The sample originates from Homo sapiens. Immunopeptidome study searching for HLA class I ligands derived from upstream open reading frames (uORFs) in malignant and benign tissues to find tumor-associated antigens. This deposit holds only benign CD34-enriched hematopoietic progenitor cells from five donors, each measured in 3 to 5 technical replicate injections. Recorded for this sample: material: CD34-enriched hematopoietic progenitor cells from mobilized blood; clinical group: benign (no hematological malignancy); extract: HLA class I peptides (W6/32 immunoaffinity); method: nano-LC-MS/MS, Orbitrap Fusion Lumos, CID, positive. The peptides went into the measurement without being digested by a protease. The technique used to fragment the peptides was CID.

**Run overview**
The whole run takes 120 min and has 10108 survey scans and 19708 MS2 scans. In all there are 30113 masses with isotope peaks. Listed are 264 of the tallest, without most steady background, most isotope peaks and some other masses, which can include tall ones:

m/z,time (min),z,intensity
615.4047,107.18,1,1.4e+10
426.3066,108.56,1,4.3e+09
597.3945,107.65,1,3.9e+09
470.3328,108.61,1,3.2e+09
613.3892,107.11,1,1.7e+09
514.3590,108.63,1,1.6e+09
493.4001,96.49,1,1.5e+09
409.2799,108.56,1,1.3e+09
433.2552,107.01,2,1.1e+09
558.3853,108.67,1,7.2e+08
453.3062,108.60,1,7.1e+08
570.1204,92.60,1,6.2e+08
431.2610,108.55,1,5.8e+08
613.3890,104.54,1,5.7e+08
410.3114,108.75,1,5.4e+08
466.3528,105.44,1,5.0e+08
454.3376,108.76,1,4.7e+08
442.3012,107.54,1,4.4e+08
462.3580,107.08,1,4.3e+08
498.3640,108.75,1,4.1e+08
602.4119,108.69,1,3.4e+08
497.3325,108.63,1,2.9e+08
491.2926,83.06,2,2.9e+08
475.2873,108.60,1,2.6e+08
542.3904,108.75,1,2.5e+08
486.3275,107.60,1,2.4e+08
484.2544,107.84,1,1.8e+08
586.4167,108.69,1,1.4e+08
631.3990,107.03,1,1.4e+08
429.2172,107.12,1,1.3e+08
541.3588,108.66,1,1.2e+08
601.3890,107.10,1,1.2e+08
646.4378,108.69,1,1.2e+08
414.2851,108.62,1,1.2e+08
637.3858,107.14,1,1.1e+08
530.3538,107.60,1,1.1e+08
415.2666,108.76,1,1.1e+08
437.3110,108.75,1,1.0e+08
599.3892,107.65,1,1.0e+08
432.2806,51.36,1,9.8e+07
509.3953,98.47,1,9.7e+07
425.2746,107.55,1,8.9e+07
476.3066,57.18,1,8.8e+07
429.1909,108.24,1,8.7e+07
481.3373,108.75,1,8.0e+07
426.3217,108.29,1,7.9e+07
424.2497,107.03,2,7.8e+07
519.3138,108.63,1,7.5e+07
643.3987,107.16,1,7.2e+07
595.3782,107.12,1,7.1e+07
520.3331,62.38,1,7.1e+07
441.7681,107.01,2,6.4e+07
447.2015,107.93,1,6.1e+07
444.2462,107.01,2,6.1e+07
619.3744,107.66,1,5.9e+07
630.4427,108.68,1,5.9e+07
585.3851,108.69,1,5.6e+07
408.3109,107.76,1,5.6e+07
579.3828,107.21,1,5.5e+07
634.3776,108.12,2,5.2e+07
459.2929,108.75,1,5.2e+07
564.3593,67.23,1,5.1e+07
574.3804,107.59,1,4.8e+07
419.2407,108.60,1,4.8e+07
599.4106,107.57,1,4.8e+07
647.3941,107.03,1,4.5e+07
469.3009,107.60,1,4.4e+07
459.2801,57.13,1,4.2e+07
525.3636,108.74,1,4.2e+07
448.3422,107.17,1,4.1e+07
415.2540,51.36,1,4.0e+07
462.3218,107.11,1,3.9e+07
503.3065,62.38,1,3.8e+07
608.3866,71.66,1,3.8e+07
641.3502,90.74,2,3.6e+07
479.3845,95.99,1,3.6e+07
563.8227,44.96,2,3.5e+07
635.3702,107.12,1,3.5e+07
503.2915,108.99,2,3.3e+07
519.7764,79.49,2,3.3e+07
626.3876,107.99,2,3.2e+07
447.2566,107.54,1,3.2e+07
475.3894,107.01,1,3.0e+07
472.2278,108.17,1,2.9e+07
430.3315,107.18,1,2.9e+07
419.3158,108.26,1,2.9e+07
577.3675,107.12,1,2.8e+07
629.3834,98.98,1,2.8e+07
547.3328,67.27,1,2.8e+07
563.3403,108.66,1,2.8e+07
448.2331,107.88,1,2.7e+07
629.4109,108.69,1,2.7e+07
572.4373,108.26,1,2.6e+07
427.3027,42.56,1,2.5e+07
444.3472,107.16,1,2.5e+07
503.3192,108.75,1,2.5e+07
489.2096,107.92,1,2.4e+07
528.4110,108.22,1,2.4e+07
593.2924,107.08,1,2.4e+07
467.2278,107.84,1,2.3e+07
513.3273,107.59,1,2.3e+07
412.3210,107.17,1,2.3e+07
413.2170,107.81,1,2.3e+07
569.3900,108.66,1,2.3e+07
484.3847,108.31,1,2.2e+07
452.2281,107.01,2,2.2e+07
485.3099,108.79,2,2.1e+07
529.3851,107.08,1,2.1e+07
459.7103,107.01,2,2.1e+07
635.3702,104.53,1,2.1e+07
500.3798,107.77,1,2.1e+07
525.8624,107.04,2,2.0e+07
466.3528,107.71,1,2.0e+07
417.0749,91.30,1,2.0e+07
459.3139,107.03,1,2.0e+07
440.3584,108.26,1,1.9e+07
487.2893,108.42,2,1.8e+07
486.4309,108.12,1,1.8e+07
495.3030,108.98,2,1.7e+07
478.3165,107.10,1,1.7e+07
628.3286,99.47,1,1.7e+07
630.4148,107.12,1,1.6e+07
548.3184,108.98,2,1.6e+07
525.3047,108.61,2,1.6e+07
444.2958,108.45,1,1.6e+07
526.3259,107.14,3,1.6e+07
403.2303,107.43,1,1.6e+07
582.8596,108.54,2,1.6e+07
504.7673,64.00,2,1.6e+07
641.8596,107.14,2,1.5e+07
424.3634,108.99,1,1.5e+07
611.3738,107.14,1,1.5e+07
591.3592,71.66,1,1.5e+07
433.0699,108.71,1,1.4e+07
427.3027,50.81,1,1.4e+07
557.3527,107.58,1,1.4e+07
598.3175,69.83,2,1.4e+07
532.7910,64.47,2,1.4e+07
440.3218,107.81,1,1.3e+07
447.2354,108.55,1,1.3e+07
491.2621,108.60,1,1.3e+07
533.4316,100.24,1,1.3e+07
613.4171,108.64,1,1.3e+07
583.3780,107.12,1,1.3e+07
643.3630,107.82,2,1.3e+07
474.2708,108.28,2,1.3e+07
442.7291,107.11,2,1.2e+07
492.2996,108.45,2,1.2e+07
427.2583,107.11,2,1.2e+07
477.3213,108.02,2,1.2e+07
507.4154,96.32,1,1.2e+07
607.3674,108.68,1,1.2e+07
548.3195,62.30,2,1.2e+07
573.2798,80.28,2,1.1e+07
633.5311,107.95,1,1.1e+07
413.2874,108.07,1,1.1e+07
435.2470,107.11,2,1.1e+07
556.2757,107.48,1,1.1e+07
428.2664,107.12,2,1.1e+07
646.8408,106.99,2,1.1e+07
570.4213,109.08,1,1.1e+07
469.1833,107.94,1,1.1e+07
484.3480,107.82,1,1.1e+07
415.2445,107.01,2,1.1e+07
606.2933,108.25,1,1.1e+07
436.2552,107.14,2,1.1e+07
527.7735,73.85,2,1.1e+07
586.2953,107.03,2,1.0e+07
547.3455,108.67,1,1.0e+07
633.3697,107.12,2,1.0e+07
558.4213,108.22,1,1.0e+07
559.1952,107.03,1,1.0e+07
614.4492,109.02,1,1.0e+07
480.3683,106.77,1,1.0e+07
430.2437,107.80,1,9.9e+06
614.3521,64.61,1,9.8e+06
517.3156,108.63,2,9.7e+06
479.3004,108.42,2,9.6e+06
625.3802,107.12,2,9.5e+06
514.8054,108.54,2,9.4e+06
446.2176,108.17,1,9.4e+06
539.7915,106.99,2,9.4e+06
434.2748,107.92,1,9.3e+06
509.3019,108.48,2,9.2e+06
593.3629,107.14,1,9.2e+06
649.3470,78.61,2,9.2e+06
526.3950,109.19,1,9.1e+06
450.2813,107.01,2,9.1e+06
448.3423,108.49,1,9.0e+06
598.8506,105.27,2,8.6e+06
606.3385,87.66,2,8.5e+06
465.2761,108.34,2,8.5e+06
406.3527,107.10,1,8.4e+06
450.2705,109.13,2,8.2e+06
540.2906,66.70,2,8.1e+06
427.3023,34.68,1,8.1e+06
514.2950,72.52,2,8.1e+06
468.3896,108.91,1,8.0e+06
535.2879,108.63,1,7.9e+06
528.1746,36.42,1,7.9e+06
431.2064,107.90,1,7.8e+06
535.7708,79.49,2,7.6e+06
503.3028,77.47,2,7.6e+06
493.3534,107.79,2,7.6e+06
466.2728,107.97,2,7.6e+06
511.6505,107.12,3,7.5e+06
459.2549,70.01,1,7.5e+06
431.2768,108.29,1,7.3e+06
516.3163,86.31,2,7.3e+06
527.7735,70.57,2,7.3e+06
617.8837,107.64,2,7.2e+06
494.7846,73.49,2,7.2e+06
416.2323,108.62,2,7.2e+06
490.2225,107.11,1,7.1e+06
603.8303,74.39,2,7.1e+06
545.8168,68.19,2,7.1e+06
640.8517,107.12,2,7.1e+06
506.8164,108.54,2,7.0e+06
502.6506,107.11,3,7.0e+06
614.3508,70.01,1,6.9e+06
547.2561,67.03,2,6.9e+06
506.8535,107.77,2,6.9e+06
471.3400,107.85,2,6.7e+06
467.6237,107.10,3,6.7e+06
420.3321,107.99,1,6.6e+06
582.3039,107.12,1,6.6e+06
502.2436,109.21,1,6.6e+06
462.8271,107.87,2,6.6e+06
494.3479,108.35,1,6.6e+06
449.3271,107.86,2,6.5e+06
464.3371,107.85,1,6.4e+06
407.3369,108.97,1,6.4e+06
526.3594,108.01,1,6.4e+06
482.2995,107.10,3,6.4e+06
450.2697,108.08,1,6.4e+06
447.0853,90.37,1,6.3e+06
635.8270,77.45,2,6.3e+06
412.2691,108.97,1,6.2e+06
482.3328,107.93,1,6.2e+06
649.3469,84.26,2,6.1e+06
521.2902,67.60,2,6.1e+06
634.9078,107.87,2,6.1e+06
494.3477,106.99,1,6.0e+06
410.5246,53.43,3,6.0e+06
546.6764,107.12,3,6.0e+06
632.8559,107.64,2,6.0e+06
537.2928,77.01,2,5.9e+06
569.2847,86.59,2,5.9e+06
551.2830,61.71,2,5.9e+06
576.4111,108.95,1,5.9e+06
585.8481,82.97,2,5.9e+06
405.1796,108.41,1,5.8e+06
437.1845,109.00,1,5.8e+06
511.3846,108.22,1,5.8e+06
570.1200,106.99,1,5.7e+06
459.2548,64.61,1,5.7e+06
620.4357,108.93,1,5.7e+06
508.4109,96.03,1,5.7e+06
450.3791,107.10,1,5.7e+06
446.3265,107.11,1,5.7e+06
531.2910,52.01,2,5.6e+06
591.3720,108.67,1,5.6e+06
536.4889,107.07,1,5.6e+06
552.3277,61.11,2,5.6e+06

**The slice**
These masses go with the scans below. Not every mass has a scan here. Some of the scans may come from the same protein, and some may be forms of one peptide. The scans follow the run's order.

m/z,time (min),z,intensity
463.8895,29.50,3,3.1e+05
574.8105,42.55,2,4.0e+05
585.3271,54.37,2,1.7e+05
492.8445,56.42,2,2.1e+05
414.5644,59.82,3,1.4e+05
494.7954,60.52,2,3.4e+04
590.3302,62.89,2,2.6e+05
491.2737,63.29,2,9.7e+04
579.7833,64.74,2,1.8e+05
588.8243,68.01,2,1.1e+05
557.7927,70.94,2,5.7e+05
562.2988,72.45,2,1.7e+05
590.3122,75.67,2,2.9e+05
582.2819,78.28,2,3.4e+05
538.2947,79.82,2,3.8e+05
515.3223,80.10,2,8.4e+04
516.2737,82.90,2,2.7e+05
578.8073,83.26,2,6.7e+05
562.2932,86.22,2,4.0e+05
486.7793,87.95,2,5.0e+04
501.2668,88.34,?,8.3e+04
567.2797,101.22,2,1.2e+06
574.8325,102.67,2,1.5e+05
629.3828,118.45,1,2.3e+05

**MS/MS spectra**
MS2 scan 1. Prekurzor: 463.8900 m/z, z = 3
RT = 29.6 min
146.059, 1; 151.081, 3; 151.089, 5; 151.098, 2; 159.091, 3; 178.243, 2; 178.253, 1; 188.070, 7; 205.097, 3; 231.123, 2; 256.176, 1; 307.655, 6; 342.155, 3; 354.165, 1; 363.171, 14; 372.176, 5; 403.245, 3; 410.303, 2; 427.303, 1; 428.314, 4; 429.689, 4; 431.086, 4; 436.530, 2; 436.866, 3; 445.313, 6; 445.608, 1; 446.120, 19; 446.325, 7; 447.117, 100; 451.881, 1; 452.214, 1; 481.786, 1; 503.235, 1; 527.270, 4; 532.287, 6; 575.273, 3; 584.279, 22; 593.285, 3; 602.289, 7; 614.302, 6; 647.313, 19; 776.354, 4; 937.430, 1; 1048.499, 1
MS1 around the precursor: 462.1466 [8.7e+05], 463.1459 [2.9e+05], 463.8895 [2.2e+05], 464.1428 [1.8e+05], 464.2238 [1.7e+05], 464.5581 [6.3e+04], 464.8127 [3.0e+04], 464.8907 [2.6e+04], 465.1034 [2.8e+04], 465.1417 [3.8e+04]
Proposed sequence: RVFEDESGKHW
Probability: 99%
Next best: none
From: D-aminoacyl-tRNA deacylase 1 (DTD1, Q8TEA8)
Fragment matches: 159.091 immonium W, 205.097 y1, 256.176 b2, 307.655 y5++, 342.155 y2, 363.171 y6-H2O++, 372.176 y6++, 403.245 b3, 429.689 y7++, 527.270 y4, 532.287 b4, 584.279 b10-H2O++, 593.285 b10++, 614.302 y5, 647.313 b5, 776.354 b6, 1048.499 b9

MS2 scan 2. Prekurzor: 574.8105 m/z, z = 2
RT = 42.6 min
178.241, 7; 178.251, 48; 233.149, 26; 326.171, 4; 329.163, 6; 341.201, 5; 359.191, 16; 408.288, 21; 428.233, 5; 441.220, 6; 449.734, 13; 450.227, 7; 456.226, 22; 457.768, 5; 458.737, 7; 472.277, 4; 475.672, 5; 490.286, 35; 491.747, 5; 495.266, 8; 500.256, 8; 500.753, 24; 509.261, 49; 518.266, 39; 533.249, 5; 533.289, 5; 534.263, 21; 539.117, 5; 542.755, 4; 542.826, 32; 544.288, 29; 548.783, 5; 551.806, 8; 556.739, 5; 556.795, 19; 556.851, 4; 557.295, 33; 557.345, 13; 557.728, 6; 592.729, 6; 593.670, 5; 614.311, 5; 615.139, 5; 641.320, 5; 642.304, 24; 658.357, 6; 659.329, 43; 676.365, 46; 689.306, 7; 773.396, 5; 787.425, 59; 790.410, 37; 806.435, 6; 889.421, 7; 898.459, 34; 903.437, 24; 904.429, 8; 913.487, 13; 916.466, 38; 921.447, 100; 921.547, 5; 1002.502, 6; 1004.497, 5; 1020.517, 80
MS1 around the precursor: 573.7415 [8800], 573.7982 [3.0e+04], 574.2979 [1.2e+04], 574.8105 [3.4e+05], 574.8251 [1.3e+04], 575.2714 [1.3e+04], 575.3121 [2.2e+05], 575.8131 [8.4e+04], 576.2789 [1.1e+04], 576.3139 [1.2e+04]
Proposed sequence: KVMNWKETL
Probability: 99%
Next best: none
From: Serine/threonine-protein kinase 38 (STK38, Q15208) (or a close relative)
Fragment matches: 233.149 y2, 341.201 b3-H2O, 359.191 internal KET, 449.734 b7-H2O++, 450.227 b7-NH3++, 456.226 b4-NH3, 458.737 b7++, 472.277 y4-H2O, 490.286 y4, 500.256 b8-H2O++, 500.753 b8-NH3++, 509.261 b8++, 641.320 b5-H2O, 642.304 b5-NH3, 658.357 y5-H2O, 659.329 b5, 676.365 y5, 787.425 b6, 790.410 y6, 898.459 b7-H2O, 903.437 y7-H2O, 904.429 y7-NH3, 916.466 b7, 921.447 y7, 1002.502 y8-H2O, 1020.517 y8

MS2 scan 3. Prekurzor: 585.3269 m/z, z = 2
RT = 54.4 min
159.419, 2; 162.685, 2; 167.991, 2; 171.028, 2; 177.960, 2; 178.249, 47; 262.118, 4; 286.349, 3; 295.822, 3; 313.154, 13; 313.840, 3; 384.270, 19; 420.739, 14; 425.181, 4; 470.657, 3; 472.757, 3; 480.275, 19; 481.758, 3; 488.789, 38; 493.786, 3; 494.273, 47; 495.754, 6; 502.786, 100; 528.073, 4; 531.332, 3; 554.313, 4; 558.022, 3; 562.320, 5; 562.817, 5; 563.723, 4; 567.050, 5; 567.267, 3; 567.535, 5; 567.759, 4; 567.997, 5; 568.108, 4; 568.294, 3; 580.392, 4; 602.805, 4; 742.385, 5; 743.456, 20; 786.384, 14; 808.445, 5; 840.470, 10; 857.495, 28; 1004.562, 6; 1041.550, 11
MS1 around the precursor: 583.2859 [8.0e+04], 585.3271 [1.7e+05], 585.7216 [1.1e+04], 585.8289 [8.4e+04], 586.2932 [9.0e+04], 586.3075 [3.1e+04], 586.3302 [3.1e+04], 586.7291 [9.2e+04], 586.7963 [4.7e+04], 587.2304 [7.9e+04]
Proposed sequence: KVRPVYNFF
Probability: 99%
Next best: none
From: Microprocessor complex subunit DGCR8 (DGCR8, Q8WYQ5)
Fragment matches: 262.118 internal NF, 313.154 y2, 384.270 b3, 420.739 b7-NH3++, 425.181 internal YNF, 493.786 b8-H2O++, 494.273 b8-NH3++, 502.786 b8++, 580.392 b5, 743.456 b6, 786.384 y6, 840.470 b7-NH3, 857.495 b7, 1004.562 b8, 1041.550 y8

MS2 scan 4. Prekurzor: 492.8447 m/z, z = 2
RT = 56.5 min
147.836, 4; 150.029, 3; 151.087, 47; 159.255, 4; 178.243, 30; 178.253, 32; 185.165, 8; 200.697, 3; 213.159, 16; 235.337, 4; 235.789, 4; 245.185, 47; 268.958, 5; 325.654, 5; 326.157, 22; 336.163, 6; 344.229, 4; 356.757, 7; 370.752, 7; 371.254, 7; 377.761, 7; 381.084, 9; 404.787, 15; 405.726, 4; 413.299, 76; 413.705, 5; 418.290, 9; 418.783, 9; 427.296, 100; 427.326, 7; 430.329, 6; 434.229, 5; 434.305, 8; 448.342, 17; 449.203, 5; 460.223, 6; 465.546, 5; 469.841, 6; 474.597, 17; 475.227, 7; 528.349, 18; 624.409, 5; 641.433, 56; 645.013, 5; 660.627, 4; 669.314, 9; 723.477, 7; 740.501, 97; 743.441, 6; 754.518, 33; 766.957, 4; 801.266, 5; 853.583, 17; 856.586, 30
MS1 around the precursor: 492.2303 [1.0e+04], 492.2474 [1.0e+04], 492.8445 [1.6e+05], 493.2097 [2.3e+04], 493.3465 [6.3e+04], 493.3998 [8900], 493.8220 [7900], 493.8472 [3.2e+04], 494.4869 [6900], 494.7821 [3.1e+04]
Proposed sequence: KSKALLVLL
Probability: 99%
Next best: none
From: WD repeat-containing protein 11 (WDR11, Q9BZH6)
Fragment matches: 185.165 internal LV-CO, 213.159 internal LV, 245.185 y2, 344.229 b3, 370.752 b7++, 418.290 b8-H2O++, 418.783 b8-NH3++, 427.296 b8++, 528.349 b5, 624.409 b6-NH3, 641.433 b6, 723.477 b7-NH3, 740.501 b7, 853.583 b8, 856.586 y8

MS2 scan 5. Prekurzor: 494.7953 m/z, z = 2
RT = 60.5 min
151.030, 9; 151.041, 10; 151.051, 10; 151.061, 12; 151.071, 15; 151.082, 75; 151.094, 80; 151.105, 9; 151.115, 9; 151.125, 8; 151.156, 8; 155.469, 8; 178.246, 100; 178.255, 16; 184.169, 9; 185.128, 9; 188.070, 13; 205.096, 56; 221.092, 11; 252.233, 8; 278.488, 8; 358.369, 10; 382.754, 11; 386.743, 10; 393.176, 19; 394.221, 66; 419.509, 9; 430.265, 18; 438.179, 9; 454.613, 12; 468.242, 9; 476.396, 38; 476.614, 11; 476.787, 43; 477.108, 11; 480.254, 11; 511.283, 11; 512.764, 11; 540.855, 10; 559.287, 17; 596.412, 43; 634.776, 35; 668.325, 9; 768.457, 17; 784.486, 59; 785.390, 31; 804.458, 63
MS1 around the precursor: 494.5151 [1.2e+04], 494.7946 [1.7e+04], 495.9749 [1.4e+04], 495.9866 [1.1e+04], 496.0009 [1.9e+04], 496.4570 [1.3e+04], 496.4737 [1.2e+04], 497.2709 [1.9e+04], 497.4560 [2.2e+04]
Proposed sequence: LAGKILSTW
Probability: 90%
Next best: none
From: Glycerol-3-phosphate acyltransferase 3 (GPAT3, Q53EU6)
Fragment matches: 185.128 b2, 205.096 y1, 393.176 y3, 394.221 y7-NH3++, 596.412 b6, 784.486 b8, 804.458 y7

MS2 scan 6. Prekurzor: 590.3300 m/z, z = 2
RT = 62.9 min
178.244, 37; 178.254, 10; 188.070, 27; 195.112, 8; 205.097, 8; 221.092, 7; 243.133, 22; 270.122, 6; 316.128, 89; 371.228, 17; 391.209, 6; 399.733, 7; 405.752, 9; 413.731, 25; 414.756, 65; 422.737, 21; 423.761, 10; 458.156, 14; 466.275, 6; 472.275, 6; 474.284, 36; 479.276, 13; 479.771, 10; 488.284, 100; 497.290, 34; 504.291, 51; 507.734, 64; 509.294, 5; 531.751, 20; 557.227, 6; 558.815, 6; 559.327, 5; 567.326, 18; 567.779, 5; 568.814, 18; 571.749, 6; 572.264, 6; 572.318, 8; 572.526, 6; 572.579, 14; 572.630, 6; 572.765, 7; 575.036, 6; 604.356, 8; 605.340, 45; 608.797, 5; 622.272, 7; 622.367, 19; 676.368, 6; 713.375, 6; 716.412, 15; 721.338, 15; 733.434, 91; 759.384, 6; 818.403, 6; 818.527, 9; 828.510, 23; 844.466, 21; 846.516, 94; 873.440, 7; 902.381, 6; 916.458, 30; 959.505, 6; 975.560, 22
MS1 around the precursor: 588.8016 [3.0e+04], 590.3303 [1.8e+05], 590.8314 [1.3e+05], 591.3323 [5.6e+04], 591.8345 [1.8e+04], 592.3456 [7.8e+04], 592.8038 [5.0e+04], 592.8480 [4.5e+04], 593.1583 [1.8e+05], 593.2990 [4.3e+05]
Proposed sequence: RSFLTKLEW
Probability: 99%
Next best: none
From: Pre-mRNA-splicing factor 38B (PRPF38B, Q5VTL8)
Fragment matches: 205.097 y1, 243.133 internal LE, 316.128 y2-H2O, 371.228 internal KLE, 391.209 b3, 414.756 b7-H2O++, 423.761 b7++, 472.275 internal TKLE, 479.276 b8-H2O++, 479.771 b8-NH3++, 488.284 b8++, 504.291 b4, 605.340 b5, 676.368 y5, 716.412 b6-NH3, 733.434 b6, 818.527 a7, 828.510 b7-H2O, 846.516 b7, 975.560 b8

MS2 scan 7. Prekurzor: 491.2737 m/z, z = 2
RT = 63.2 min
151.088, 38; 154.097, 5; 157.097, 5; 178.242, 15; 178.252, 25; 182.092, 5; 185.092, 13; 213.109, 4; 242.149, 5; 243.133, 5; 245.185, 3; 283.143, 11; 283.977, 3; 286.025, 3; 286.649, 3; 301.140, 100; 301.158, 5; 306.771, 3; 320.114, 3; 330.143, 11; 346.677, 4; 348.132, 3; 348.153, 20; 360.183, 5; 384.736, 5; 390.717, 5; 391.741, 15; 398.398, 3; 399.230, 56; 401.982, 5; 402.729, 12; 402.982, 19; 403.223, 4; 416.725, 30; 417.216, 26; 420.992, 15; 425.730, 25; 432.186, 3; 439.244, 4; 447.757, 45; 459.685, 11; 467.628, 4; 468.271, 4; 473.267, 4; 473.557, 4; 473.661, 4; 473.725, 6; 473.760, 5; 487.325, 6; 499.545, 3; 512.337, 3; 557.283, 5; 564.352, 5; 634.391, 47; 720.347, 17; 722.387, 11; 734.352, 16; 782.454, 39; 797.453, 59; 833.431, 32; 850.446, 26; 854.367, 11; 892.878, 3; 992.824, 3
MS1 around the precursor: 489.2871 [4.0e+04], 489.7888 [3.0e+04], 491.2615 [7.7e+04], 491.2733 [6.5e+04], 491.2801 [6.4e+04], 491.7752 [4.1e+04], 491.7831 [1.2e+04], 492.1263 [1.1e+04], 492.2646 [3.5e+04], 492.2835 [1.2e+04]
Proposed sequence: SPYFKVQL
Probability: 95%
Next best: none
From: Pre-mRNA-splicing factor 38B (PRPF38B, Q5VTL8)
Fragment matches: 157.097 a2, 185.092 b2, 242.149 y2-H2O, 243.133 y2-NH3, 330.143 b3-H2O, 348.153 b3, 390.717 y6-NH3++, 399.230 y6++, 416.725 b7-H2O++, 417.216 b7-NH3++, 425.730 b7++, 439.244 y7-NH3++, 447.757 y7++, 487.325 y4, 634.391 y5, 722.387 b6, 797.453 y6, 850.446 b7

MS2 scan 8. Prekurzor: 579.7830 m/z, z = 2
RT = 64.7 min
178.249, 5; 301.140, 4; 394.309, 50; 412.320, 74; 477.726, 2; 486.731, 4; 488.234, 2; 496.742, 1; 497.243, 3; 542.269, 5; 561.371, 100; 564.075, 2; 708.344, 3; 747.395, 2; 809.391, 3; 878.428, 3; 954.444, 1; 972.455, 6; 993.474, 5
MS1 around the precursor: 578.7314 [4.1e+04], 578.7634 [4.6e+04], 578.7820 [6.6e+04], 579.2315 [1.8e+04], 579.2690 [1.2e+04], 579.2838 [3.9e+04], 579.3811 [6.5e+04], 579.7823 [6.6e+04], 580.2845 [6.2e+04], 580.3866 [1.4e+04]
Proposed sequence: SVYTWREAF
Probability: 90%
Next best: none
From: Phospholipid-transporting ATPase ABCA1 (ABCA1, O95477)
Fragment matches: 477.726 y7-H2O++, 486.731 y7++, 488.234 b8-H2O++, 497.243 b8++, 708.344 y5, 809.391 y6, 954.444 y7-H2O, 972.455 y7, 993.474 b8

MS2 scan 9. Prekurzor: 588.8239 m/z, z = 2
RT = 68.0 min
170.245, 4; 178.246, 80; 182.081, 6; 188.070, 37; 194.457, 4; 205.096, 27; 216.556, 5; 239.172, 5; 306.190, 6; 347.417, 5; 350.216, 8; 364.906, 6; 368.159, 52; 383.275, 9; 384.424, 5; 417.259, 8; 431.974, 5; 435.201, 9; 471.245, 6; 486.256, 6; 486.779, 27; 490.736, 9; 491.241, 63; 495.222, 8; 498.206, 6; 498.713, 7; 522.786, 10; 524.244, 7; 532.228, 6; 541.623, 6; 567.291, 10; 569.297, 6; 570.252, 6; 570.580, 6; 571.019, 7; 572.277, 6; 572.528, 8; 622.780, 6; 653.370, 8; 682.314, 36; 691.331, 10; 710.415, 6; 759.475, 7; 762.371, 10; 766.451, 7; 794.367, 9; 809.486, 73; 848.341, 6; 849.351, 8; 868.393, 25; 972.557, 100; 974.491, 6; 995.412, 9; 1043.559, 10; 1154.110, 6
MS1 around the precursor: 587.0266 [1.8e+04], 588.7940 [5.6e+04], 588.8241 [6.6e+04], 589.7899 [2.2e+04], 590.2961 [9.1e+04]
Proposed sequence: LLRPTEVYW
Probability: 99%
Next best: none
From: mRNA (2'-O-methyladenosine-N(6)-)-methyltransferase (PCIF1, Q9H4Z3)
Fragment matches: 205.096 y1, 368.159 y2, 383.275 b3, 486.779 b8++, 710.415 b6, 794.367 y6, 809.486 b7, 972.557 b8

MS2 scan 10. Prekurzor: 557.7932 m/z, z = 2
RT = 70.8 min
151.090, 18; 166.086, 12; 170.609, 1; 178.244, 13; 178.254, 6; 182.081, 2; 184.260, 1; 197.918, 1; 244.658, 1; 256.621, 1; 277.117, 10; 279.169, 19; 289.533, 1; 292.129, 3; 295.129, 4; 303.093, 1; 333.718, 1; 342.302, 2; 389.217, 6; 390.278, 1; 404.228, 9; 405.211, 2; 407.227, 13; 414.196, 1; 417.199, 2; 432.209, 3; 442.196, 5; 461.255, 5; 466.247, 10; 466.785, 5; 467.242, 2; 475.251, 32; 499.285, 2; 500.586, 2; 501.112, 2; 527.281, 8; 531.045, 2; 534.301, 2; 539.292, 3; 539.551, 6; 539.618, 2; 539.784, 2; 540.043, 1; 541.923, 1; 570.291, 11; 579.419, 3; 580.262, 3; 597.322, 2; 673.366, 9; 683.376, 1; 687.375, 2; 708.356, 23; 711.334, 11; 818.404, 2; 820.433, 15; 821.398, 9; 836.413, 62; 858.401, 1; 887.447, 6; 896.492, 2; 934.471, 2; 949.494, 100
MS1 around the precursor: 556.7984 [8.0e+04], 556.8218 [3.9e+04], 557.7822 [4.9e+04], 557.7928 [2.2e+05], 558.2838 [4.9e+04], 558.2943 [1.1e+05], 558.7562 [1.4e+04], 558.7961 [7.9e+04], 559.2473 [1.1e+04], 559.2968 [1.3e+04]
Proposed sequence: KTSDLYQLF
Probability: 99%
Next best: none
From: Poly(A)-specific ribonuclease PARN (PARN, O95453)
Fragment matches: 166.086 y1, 279.169 y2, 292.129 internal YQ, 389.217 y3-H2O, 405.211 internal LYQ, 407.227 y3, 414.196 b4-H2O, 417.199 internal TSDL, 432.209 b4, 466.247 b8-H2O++, 475.251 b8++, 527.281 b5-H2O, 570.291 y4, 683.376 y5, 708.356 b6, 818.404 b7-H2O, 836.413 b7, 949.494 b8
Likely co-fragmented peptide: KQFPTAFEF, 2+, precursor 557.78. Ions: 295.129 y2, 404.228 b3, 442.196 y3, 673.366 b6, 711.334 y6, 820.433 b7, 858.401 y7

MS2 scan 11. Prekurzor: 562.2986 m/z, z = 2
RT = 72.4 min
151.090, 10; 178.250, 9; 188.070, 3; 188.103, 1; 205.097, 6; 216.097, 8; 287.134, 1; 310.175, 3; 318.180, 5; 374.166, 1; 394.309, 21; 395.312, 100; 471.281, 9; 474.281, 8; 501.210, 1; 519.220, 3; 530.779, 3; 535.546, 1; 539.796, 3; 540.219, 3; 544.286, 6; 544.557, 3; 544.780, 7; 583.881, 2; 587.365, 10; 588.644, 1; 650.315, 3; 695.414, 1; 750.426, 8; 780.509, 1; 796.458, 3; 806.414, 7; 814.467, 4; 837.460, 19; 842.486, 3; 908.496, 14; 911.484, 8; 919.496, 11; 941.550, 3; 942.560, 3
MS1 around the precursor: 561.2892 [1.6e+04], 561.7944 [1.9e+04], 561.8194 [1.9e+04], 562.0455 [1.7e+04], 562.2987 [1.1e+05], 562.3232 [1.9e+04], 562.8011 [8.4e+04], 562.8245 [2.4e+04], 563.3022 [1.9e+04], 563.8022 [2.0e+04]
Proposed sequence: NTASYLRLW
Probability: 99%
Next best: none
From: V-type proton ATPase 116 kDa subunit a 1 (ATP6V0A1, Q93050) (or a close relative)
Fragment matches: 188.103 a2, 205.097 y1, 216.097 b2, 287.134 b3, 318.180 y2, 374.166 b4, 474.281 y3, 519.220 b5-H2O, 587.365 y4, 650.315 b6, 750.426 y5, 806.414 b7, 837.460 y6, 908.496 y7, 919.496 b8
Likely co-fragmented peptide: VLDPYLLKY, 2+, precursor 562.32. Ions: 310.175 y2, 796.458 y6, 814.467 b7, 911.484 y7, 942.560 b8

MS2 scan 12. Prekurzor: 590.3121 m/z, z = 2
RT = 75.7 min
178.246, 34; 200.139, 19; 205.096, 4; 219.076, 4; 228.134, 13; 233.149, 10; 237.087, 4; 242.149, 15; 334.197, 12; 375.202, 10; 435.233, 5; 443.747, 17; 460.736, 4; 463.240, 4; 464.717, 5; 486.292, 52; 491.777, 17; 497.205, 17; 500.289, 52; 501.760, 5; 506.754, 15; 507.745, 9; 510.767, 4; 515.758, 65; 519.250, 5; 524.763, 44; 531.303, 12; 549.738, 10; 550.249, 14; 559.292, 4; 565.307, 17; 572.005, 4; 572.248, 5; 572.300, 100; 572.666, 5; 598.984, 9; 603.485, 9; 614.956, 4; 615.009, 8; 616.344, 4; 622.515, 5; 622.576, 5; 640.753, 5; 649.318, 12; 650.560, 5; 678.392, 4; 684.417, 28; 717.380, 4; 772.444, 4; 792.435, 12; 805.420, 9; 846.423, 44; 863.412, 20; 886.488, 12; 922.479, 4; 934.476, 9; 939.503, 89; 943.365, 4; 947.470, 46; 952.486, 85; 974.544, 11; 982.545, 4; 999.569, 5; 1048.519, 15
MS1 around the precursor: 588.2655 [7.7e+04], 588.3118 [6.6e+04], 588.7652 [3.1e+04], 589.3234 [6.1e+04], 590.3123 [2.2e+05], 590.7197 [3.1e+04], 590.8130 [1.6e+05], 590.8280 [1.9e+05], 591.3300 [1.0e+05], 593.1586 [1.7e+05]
Proposed sequence: NIFRWETTI
Probability: 99%
Next best: none
From: Protein Aster-A (GRAMD1A, Q96CP6) (or a close relative)
Fragment matches: 200.139 a2, 228.134 b2, 233.149 y2, 334.197 y3, 375.202 b3, 463.240 y4, 515.758 b8-H2O++, 524.763 b8++, 531.303 b4, 649.318 y5, 717.380 b5, 805.420 y6, 846.423 b6, 934.476 y7-H2O, 947.470 b7, 952.486 y7, 1048.519 b8
Likely co-fragmented peptide: IQFNLRNLY, 2+, precursor 590.83. Ions: 242.149 b2, 565.307 y4, 616.344 b5, 678.392 y5, 772.444 b6, 792.435 y6, 886.488 b7, 939.503 y7, 999.569 b8

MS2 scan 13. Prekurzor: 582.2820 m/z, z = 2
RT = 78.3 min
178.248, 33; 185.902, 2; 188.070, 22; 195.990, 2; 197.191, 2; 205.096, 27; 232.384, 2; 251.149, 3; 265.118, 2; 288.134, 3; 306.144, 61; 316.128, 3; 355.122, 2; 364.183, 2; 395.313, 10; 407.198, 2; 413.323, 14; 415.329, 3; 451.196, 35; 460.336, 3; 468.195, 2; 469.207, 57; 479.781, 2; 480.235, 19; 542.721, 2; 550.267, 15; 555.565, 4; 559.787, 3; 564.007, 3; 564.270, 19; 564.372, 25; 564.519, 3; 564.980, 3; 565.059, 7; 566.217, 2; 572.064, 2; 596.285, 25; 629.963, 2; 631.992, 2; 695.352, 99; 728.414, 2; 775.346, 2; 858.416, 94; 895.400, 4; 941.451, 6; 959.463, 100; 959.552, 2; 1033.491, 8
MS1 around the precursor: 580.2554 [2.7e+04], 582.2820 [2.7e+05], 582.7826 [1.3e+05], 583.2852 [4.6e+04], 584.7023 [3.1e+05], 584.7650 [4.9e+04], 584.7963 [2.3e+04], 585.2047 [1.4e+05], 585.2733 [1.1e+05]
Proposed sequence: HLMDVVYTW
Probability: 99%
Next best: none
From: Exosome RNA helicase MTR4 (MTREX, P42285)
Fragment matches: 205.096 y1, 251.149 b2, 265.118 internal YT, 288.134 y2-H2O, 306.144 y2, 364.183 b3-H2O, 451.196 y3-H2O, 469.207 y3, 480.235 b8++, 550.267 y4-H2O, 596.285 b5, 695.352 b6, 858.416 b7, 895.400 y7-H2O, 941.451 b8-H2O, 959.463 b8

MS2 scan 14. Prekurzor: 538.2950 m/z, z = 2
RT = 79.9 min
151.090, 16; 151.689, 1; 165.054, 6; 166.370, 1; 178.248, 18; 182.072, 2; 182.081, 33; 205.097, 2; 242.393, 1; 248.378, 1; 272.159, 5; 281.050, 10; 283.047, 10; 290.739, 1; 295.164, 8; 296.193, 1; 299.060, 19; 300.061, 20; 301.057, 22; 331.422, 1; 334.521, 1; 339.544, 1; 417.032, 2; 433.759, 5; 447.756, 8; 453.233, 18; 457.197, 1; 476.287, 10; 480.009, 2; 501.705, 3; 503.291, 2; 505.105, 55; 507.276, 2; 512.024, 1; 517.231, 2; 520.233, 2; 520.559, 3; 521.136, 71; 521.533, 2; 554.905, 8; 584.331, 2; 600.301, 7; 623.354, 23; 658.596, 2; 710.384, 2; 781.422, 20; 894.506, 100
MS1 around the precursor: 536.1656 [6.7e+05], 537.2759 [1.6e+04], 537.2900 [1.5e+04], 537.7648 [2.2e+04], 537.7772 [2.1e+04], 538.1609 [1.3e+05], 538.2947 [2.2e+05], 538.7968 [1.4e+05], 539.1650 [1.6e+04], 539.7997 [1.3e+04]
Proposed sequence: KSFLFSALY
Probability: 98%
Next best: none
From: Very long chain fatty acid elongase 6 (ELOVL6, Q9H5J4)
Fragment matches: 182.081 y1, 272.159 internal SAL, 295.164 y2, 447.756 b8++, 453.233 y4, 476.287 b4, 600.301 y5, 623.354 b5, 710.384 b6, 781.422 b7, 894.506 b8

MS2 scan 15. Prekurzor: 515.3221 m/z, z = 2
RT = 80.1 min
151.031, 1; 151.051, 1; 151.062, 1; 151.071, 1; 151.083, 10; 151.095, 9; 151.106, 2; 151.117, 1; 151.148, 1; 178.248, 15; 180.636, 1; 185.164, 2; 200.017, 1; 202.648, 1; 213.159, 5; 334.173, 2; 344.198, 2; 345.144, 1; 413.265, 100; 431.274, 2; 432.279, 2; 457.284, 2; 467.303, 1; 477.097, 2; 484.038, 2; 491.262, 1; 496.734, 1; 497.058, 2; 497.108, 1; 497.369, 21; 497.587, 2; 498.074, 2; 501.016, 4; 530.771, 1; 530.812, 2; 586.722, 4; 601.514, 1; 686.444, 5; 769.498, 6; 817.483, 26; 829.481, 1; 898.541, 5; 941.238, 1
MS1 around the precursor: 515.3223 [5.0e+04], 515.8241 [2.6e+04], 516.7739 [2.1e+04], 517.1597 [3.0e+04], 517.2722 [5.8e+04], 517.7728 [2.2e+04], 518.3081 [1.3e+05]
Proposed sequence: VLMIKALEL
Probability: 99%
Next best: none
From: Myosin-9 (MYH9, P35579)
Fragment matches: 185.164 a2, 213.159 b2, 344.198 b3, 457.284 b4, 686.444 y6, 769.498 b7, 817.483 y7, 898.541 b8

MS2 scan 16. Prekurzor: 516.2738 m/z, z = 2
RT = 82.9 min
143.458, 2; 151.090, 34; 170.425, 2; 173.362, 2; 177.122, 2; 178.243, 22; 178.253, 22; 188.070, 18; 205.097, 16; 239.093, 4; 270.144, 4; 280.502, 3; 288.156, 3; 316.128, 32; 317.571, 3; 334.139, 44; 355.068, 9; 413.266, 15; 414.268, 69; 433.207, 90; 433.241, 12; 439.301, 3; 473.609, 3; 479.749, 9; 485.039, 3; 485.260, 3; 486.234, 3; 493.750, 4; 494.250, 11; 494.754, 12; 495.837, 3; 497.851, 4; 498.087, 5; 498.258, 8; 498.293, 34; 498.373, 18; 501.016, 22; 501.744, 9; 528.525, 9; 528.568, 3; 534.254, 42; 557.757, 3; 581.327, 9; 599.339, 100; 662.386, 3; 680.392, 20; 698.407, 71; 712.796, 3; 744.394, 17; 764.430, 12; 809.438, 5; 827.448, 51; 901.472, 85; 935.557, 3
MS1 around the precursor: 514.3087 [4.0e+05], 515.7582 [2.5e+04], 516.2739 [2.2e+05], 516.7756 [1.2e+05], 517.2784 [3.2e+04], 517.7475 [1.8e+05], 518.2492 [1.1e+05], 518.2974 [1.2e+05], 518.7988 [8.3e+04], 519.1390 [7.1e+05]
Proposed sequence: VTSPLTVEW
Probability: 99%
Next best: none
From: HLA class II histocompatibility antigen, DR beta 5 chain (HLA-DRB5, Q30154) (or a close relative)
Fragment matches: 205.097 y1, 270.144 b3-H2O, 288.156 b3, 316.128 y2-H2O, 334.139 y2, 433.207 y3, 498.293 b5, 534.254 y4, 581.327 b6-H2O, 599.339 b6, 680.392 b7-H2O, 698.407 b7, 744.394 y6, 809.438 b8-H2O, 827.448 b8

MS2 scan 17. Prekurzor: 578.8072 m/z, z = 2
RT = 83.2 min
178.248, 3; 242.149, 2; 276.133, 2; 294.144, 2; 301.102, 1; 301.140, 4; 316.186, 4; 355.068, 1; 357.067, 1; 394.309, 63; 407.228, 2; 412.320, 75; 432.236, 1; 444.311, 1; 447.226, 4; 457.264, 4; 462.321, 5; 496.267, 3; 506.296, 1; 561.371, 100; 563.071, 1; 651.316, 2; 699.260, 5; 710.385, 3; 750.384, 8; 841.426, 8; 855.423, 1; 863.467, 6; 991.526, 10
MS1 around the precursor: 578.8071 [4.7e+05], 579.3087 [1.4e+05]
Proposed sequence: KLYDMVLQF
Probability: 90%
Next best: none
From: Negative elongation factor B (NELFB, Q8WX92)
Fragment matches: 276.133 y2-H2O, 294.144 y2, 407.228 y3, 432.236 b7++, 496.267 b8++, 506.296 y4, 651.316 b5, 750.384 b6, 863.467 b7, 991.526 b8

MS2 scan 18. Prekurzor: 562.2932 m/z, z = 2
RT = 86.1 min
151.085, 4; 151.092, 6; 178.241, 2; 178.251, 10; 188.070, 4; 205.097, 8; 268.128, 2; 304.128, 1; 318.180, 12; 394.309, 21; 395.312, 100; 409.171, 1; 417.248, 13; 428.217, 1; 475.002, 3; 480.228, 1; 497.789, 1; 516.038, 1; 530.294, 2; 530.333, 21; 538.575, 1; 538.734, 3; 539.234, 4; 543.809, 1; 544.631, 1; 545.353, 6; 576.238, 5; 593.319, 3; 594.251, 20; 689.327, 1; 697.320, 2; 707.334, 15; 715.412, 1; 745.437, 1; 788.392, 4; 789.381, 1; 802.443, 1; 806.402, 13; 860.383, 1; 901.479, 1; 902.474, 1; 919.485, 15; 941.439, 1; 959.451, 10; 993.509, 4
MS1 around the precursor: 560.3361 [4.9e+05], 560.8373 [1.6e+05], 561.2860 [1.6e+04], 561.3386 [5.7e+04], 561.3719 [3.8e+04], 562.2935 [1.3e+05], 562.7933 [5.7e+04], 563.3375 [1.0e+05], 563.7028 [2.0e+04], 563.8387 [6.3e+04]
Proposed sequence: GTYSGQIVLW
Probability: 99%
Next best: none
From: Cytoplasmic dynein 1 intermediate chain 2 (DYNC1I2, Q13409) (or a close relative)
Fragment matches: 205.097 y1, 304.128 b3-H2O, 318.180 y2, 409.171 b4, 417.248 y3, 530.333 y4, 576.238 b6-H2O, 594.251 b6, 689.327 b7-H2O, 707.334 b7, 715.412 y6, 788.392 b8-H2O, 789.381 b8-NH3, 802.443 y7, 806.402 b8, 901.479 b9-H2O, 919.485 b9
Likely co-fragmented peptide: ATLM[Oxidation]YTYVF, 2+, precursor 562.77. Ions: 428.217 y3, 697.320 b6, 860.383 b7, 959.451 b8

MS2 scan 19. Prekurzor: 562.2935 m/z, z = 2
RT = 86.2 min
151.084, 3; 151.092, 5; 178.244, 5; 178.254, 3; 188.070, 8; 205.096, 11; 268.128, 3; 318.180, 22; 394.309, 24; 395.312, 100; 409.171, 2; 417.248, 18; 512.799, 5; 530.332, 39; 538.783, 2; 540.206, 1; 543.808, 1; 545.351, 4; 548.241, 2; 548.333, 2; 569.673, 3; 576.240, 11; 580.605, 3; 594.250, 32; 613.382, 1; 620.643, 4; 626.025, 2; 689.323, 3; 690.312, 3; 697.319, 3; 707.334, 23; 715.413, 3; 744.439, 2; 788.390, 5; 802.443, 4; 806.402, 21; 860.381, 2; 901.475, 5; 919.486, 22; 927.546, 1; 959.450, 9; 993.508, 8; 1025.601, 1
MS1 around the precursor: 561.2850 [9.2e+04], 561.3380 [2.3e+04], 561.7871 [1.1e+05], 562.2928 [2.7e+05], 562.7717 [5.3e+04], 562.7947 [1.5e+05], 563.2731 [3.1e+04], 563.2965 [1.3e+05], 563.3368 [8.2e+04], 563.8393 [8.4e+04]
Same precursor as scan 18 and at about the same time. Shared peaks include scan 18's b8, b9, y1, y2, y3, y4, y6 and y7.
Proposed sequence: GTYSGQIVLW
Probability: 99%
Next best: none
From: Cytoplasmic dynein 1 intermediate chain 2 (DYNC1I2, Q13409) (or a close relative)
Fragment matches: 205.096 y1, 318.180 y2, 409.171 b4, 417.248 y3, 530.332 y4, 576.240 b6-H2O, 594.250 b6, 689.323 b7-H2O, 690.312 b7-NH3, 707.334 b7, 715.413 y6, 788.390 b8-H2O, 802.443 y7, 806.402 b8, 901.475 b9-H2O, 919.486 b9

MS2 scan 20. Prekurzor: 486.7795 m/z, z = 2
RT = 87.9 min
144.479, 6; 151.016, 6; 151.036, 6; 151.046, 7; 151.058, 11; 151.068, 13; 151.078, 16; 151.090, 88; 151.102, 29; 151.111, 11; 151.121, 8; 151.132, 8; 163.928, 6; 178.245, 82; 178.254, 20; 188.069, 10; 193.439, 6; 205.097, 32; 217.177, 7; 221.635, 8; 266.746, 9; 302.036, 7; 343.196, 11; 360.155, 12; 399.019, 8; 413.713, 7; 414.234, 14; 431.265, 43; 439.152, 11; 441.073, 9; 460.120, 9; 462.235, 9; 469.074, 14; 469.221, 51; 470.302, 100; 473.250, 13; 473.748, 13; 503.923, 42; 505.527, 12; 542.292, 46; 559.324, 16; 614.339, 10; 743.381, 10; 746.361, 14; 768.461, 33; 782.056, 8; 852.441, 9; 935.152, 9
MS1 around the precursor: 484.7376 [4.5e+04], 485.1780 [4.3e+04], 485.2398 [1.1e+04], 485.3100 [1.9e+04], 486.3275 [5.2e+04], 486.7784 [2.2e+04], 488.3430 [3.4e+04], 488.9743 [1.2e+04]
Proposed sequence: ATAVAQLLW
Probability: 99%
Next best: none
From: Valine--tRNA ligase (VARS1, P26640)
Fragment matches: 205.097 y1, 343.196 b4, 414.234 b5, 431.265 y3, 542.292 b6, 559.324 y4, 768.461 b8

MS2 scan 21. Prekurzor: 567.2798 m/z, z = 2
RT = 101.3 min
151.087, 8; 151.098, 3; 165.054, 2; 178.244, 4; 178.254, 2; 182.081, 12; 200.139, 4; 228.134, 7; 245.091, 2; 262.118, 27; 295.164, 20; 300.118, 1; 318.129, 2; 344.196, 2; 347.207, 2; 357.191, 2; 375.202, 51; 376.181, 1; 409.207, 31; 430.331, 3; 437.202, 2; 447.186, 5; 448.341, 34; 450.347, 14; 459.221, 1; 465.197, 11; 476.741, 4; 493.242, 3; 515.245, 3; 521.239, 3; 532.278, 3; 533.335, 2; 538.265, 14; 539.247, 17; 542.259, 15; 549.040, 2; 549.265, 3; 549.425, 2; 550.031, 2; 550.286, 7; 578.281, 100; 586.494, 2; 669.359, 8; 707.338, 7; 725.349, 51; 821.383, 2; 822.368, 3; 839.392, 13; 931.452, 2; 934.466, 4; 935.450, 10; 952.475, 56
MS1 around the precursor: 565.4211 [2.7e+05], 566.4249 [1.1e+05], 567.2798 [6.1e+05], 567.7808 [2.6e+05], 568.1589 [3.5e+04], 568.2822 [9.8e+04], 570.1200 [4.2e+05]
Proposed sequence: TTDFIFNLY
Probability: 99%
Next best: none
From: ATP-dependent 6-phosphofructokinase, muscle type (PFKM, P08237)
Fragment matches: 182.081 y1, 200.139 internal NL-CO, 228.134 internal NL, 262.118 internal FN, 295.164 y2, 300.118 b3-H2O, 318.129 b3, 375.202 internal IFN, 409.207 y3, 437.202 a4, 447.186 b4-H2O, 465.197 b4, 538.265 y4-H2O, 539.247 y4-NH3, 550.286 a5, 578.281 b5, 669.359 y5, 707.338 b6-H2O, 725.349 b6, 821.383 b7-H2O, 822.368 b7-NH3, 839.392 b7, 931.452 y7, 934.466 b8-H2O, 935.450 b8-NH3, 952.475 b8

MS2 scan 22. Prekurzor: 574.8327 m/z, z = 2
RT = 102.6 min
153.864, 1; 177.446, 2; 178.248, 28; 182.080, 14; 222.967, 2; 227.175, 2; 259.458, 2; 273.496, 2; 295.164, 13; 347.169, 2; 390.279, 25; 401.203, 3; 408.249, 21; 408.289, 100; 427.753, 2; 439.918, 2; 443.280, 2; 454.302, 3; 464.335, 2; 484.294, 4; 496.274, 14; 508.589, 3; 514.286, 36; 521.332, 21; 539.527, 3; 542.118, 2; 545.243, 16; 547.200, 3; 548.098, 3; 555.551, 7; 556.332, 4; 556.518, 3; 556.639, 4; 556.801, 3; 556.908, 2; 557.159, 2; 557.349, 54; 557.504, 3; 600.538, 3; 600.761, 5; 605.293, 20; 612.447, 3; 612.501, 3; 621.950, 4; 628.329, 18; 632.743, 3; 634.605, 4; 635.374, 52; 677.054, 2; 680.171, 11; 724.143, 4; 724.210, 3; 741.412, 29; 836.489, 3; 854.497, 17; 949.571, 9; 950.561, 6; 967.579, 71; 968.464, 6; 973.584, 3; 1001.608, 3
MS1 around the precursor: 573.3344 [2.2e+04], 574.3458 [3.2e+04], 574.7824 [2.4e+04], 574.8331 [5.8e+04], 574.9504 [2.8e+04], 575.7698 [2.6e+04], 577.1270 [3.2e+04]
Proposed sequence: ALDTINILLY
Probability: 99%
Next best: none
From: AT-rich interactive domain-containing protein 1A (ARID1A, O14497) (or a close relative)
Fragment matches: 182.080 y1, 227.175 internal IL, 295.164 y2, 401.203 b4, 408.249 y3, 454.302 internal INIL, 496.274 b5-H2O, 514.286 b5, 521.332 y4, 628.329 b6, 635.374 y5, 741.412 b7, 836.489 b8-H2O, 854.497 b8, 949.571 b9-H2O, 950.561 b9-NH3, 967.579 b9

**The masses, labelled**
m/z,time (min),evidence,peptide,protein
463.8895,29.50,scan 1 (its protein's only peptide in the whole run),RVFEDESGKHW,DTD1 (rests on one peptide)
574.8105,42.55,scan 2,KVMNWKETL,STK38 (or a close relative)
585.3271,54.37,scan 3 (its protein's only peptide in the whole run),KVRPVYNFF,DGCR8 (rests on one peptide)
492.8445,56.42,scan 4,KSKALLVLL,WDR11
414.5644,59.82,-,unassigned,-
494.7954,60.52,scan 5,LAGKILSTW,GPAT3
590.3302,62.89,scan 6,RSFLTKLEW,PRPF38B
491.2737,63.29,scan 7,SPYFKVQL,PRPF38B
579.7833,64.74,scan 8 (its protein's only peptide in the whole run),SVYTWREAF,ABCA1 (rests on one peptide)
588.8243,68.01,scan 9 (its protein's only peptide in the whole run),LLRPTEVYW,PCIF1 (rests on one peptide)
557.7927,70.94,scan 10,KTSDLYQLF,PARN
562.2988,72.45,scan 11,NTASYLRLW,ATP6V0A1 (or a close relative)
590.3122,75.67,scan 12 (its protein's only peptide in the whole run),NIFRWETTI,GRAMD1A (or a close relative) (rests on one peptide)
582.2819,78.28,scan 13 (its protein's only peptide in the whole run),HLMDVVYTW,MTREX (rests on one peptide)
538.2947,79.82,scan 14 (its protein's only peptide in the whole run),KSFLFSALY,ELOVL6 (rests on one peptide)
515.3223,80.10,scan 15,VLMIKALEL,MYH9
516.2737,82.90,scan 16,VTSPLTVEW,HLA-DRB5 (or a close relative)
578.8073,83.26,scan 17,KLYDMVLQF,NELFB
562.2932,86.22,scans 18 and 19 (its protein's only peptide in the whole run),GTYSGQIVLW,DYNC1I2 (or a close relative) (rests on one peptide)
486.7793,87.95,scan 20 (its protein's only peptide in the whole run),ATAVAQLLW,VARS1 (rests on one peptide)
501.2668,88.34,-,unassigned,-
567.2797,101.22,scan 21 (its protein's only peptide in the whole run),TTDFIFNLY,PFKM (rests on one peptide)
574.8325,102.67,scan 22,ALDTINILLY,ARID1A (or a close relative)
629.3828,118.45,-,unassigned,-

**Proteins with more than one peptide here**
- Scans 6 and 7: 2 peptides of Pre-mRNA-splicing factor 38B (PRPF38B, Q5VTL8). These scans cover residues 69-76 and 205-213 of its 546 residues.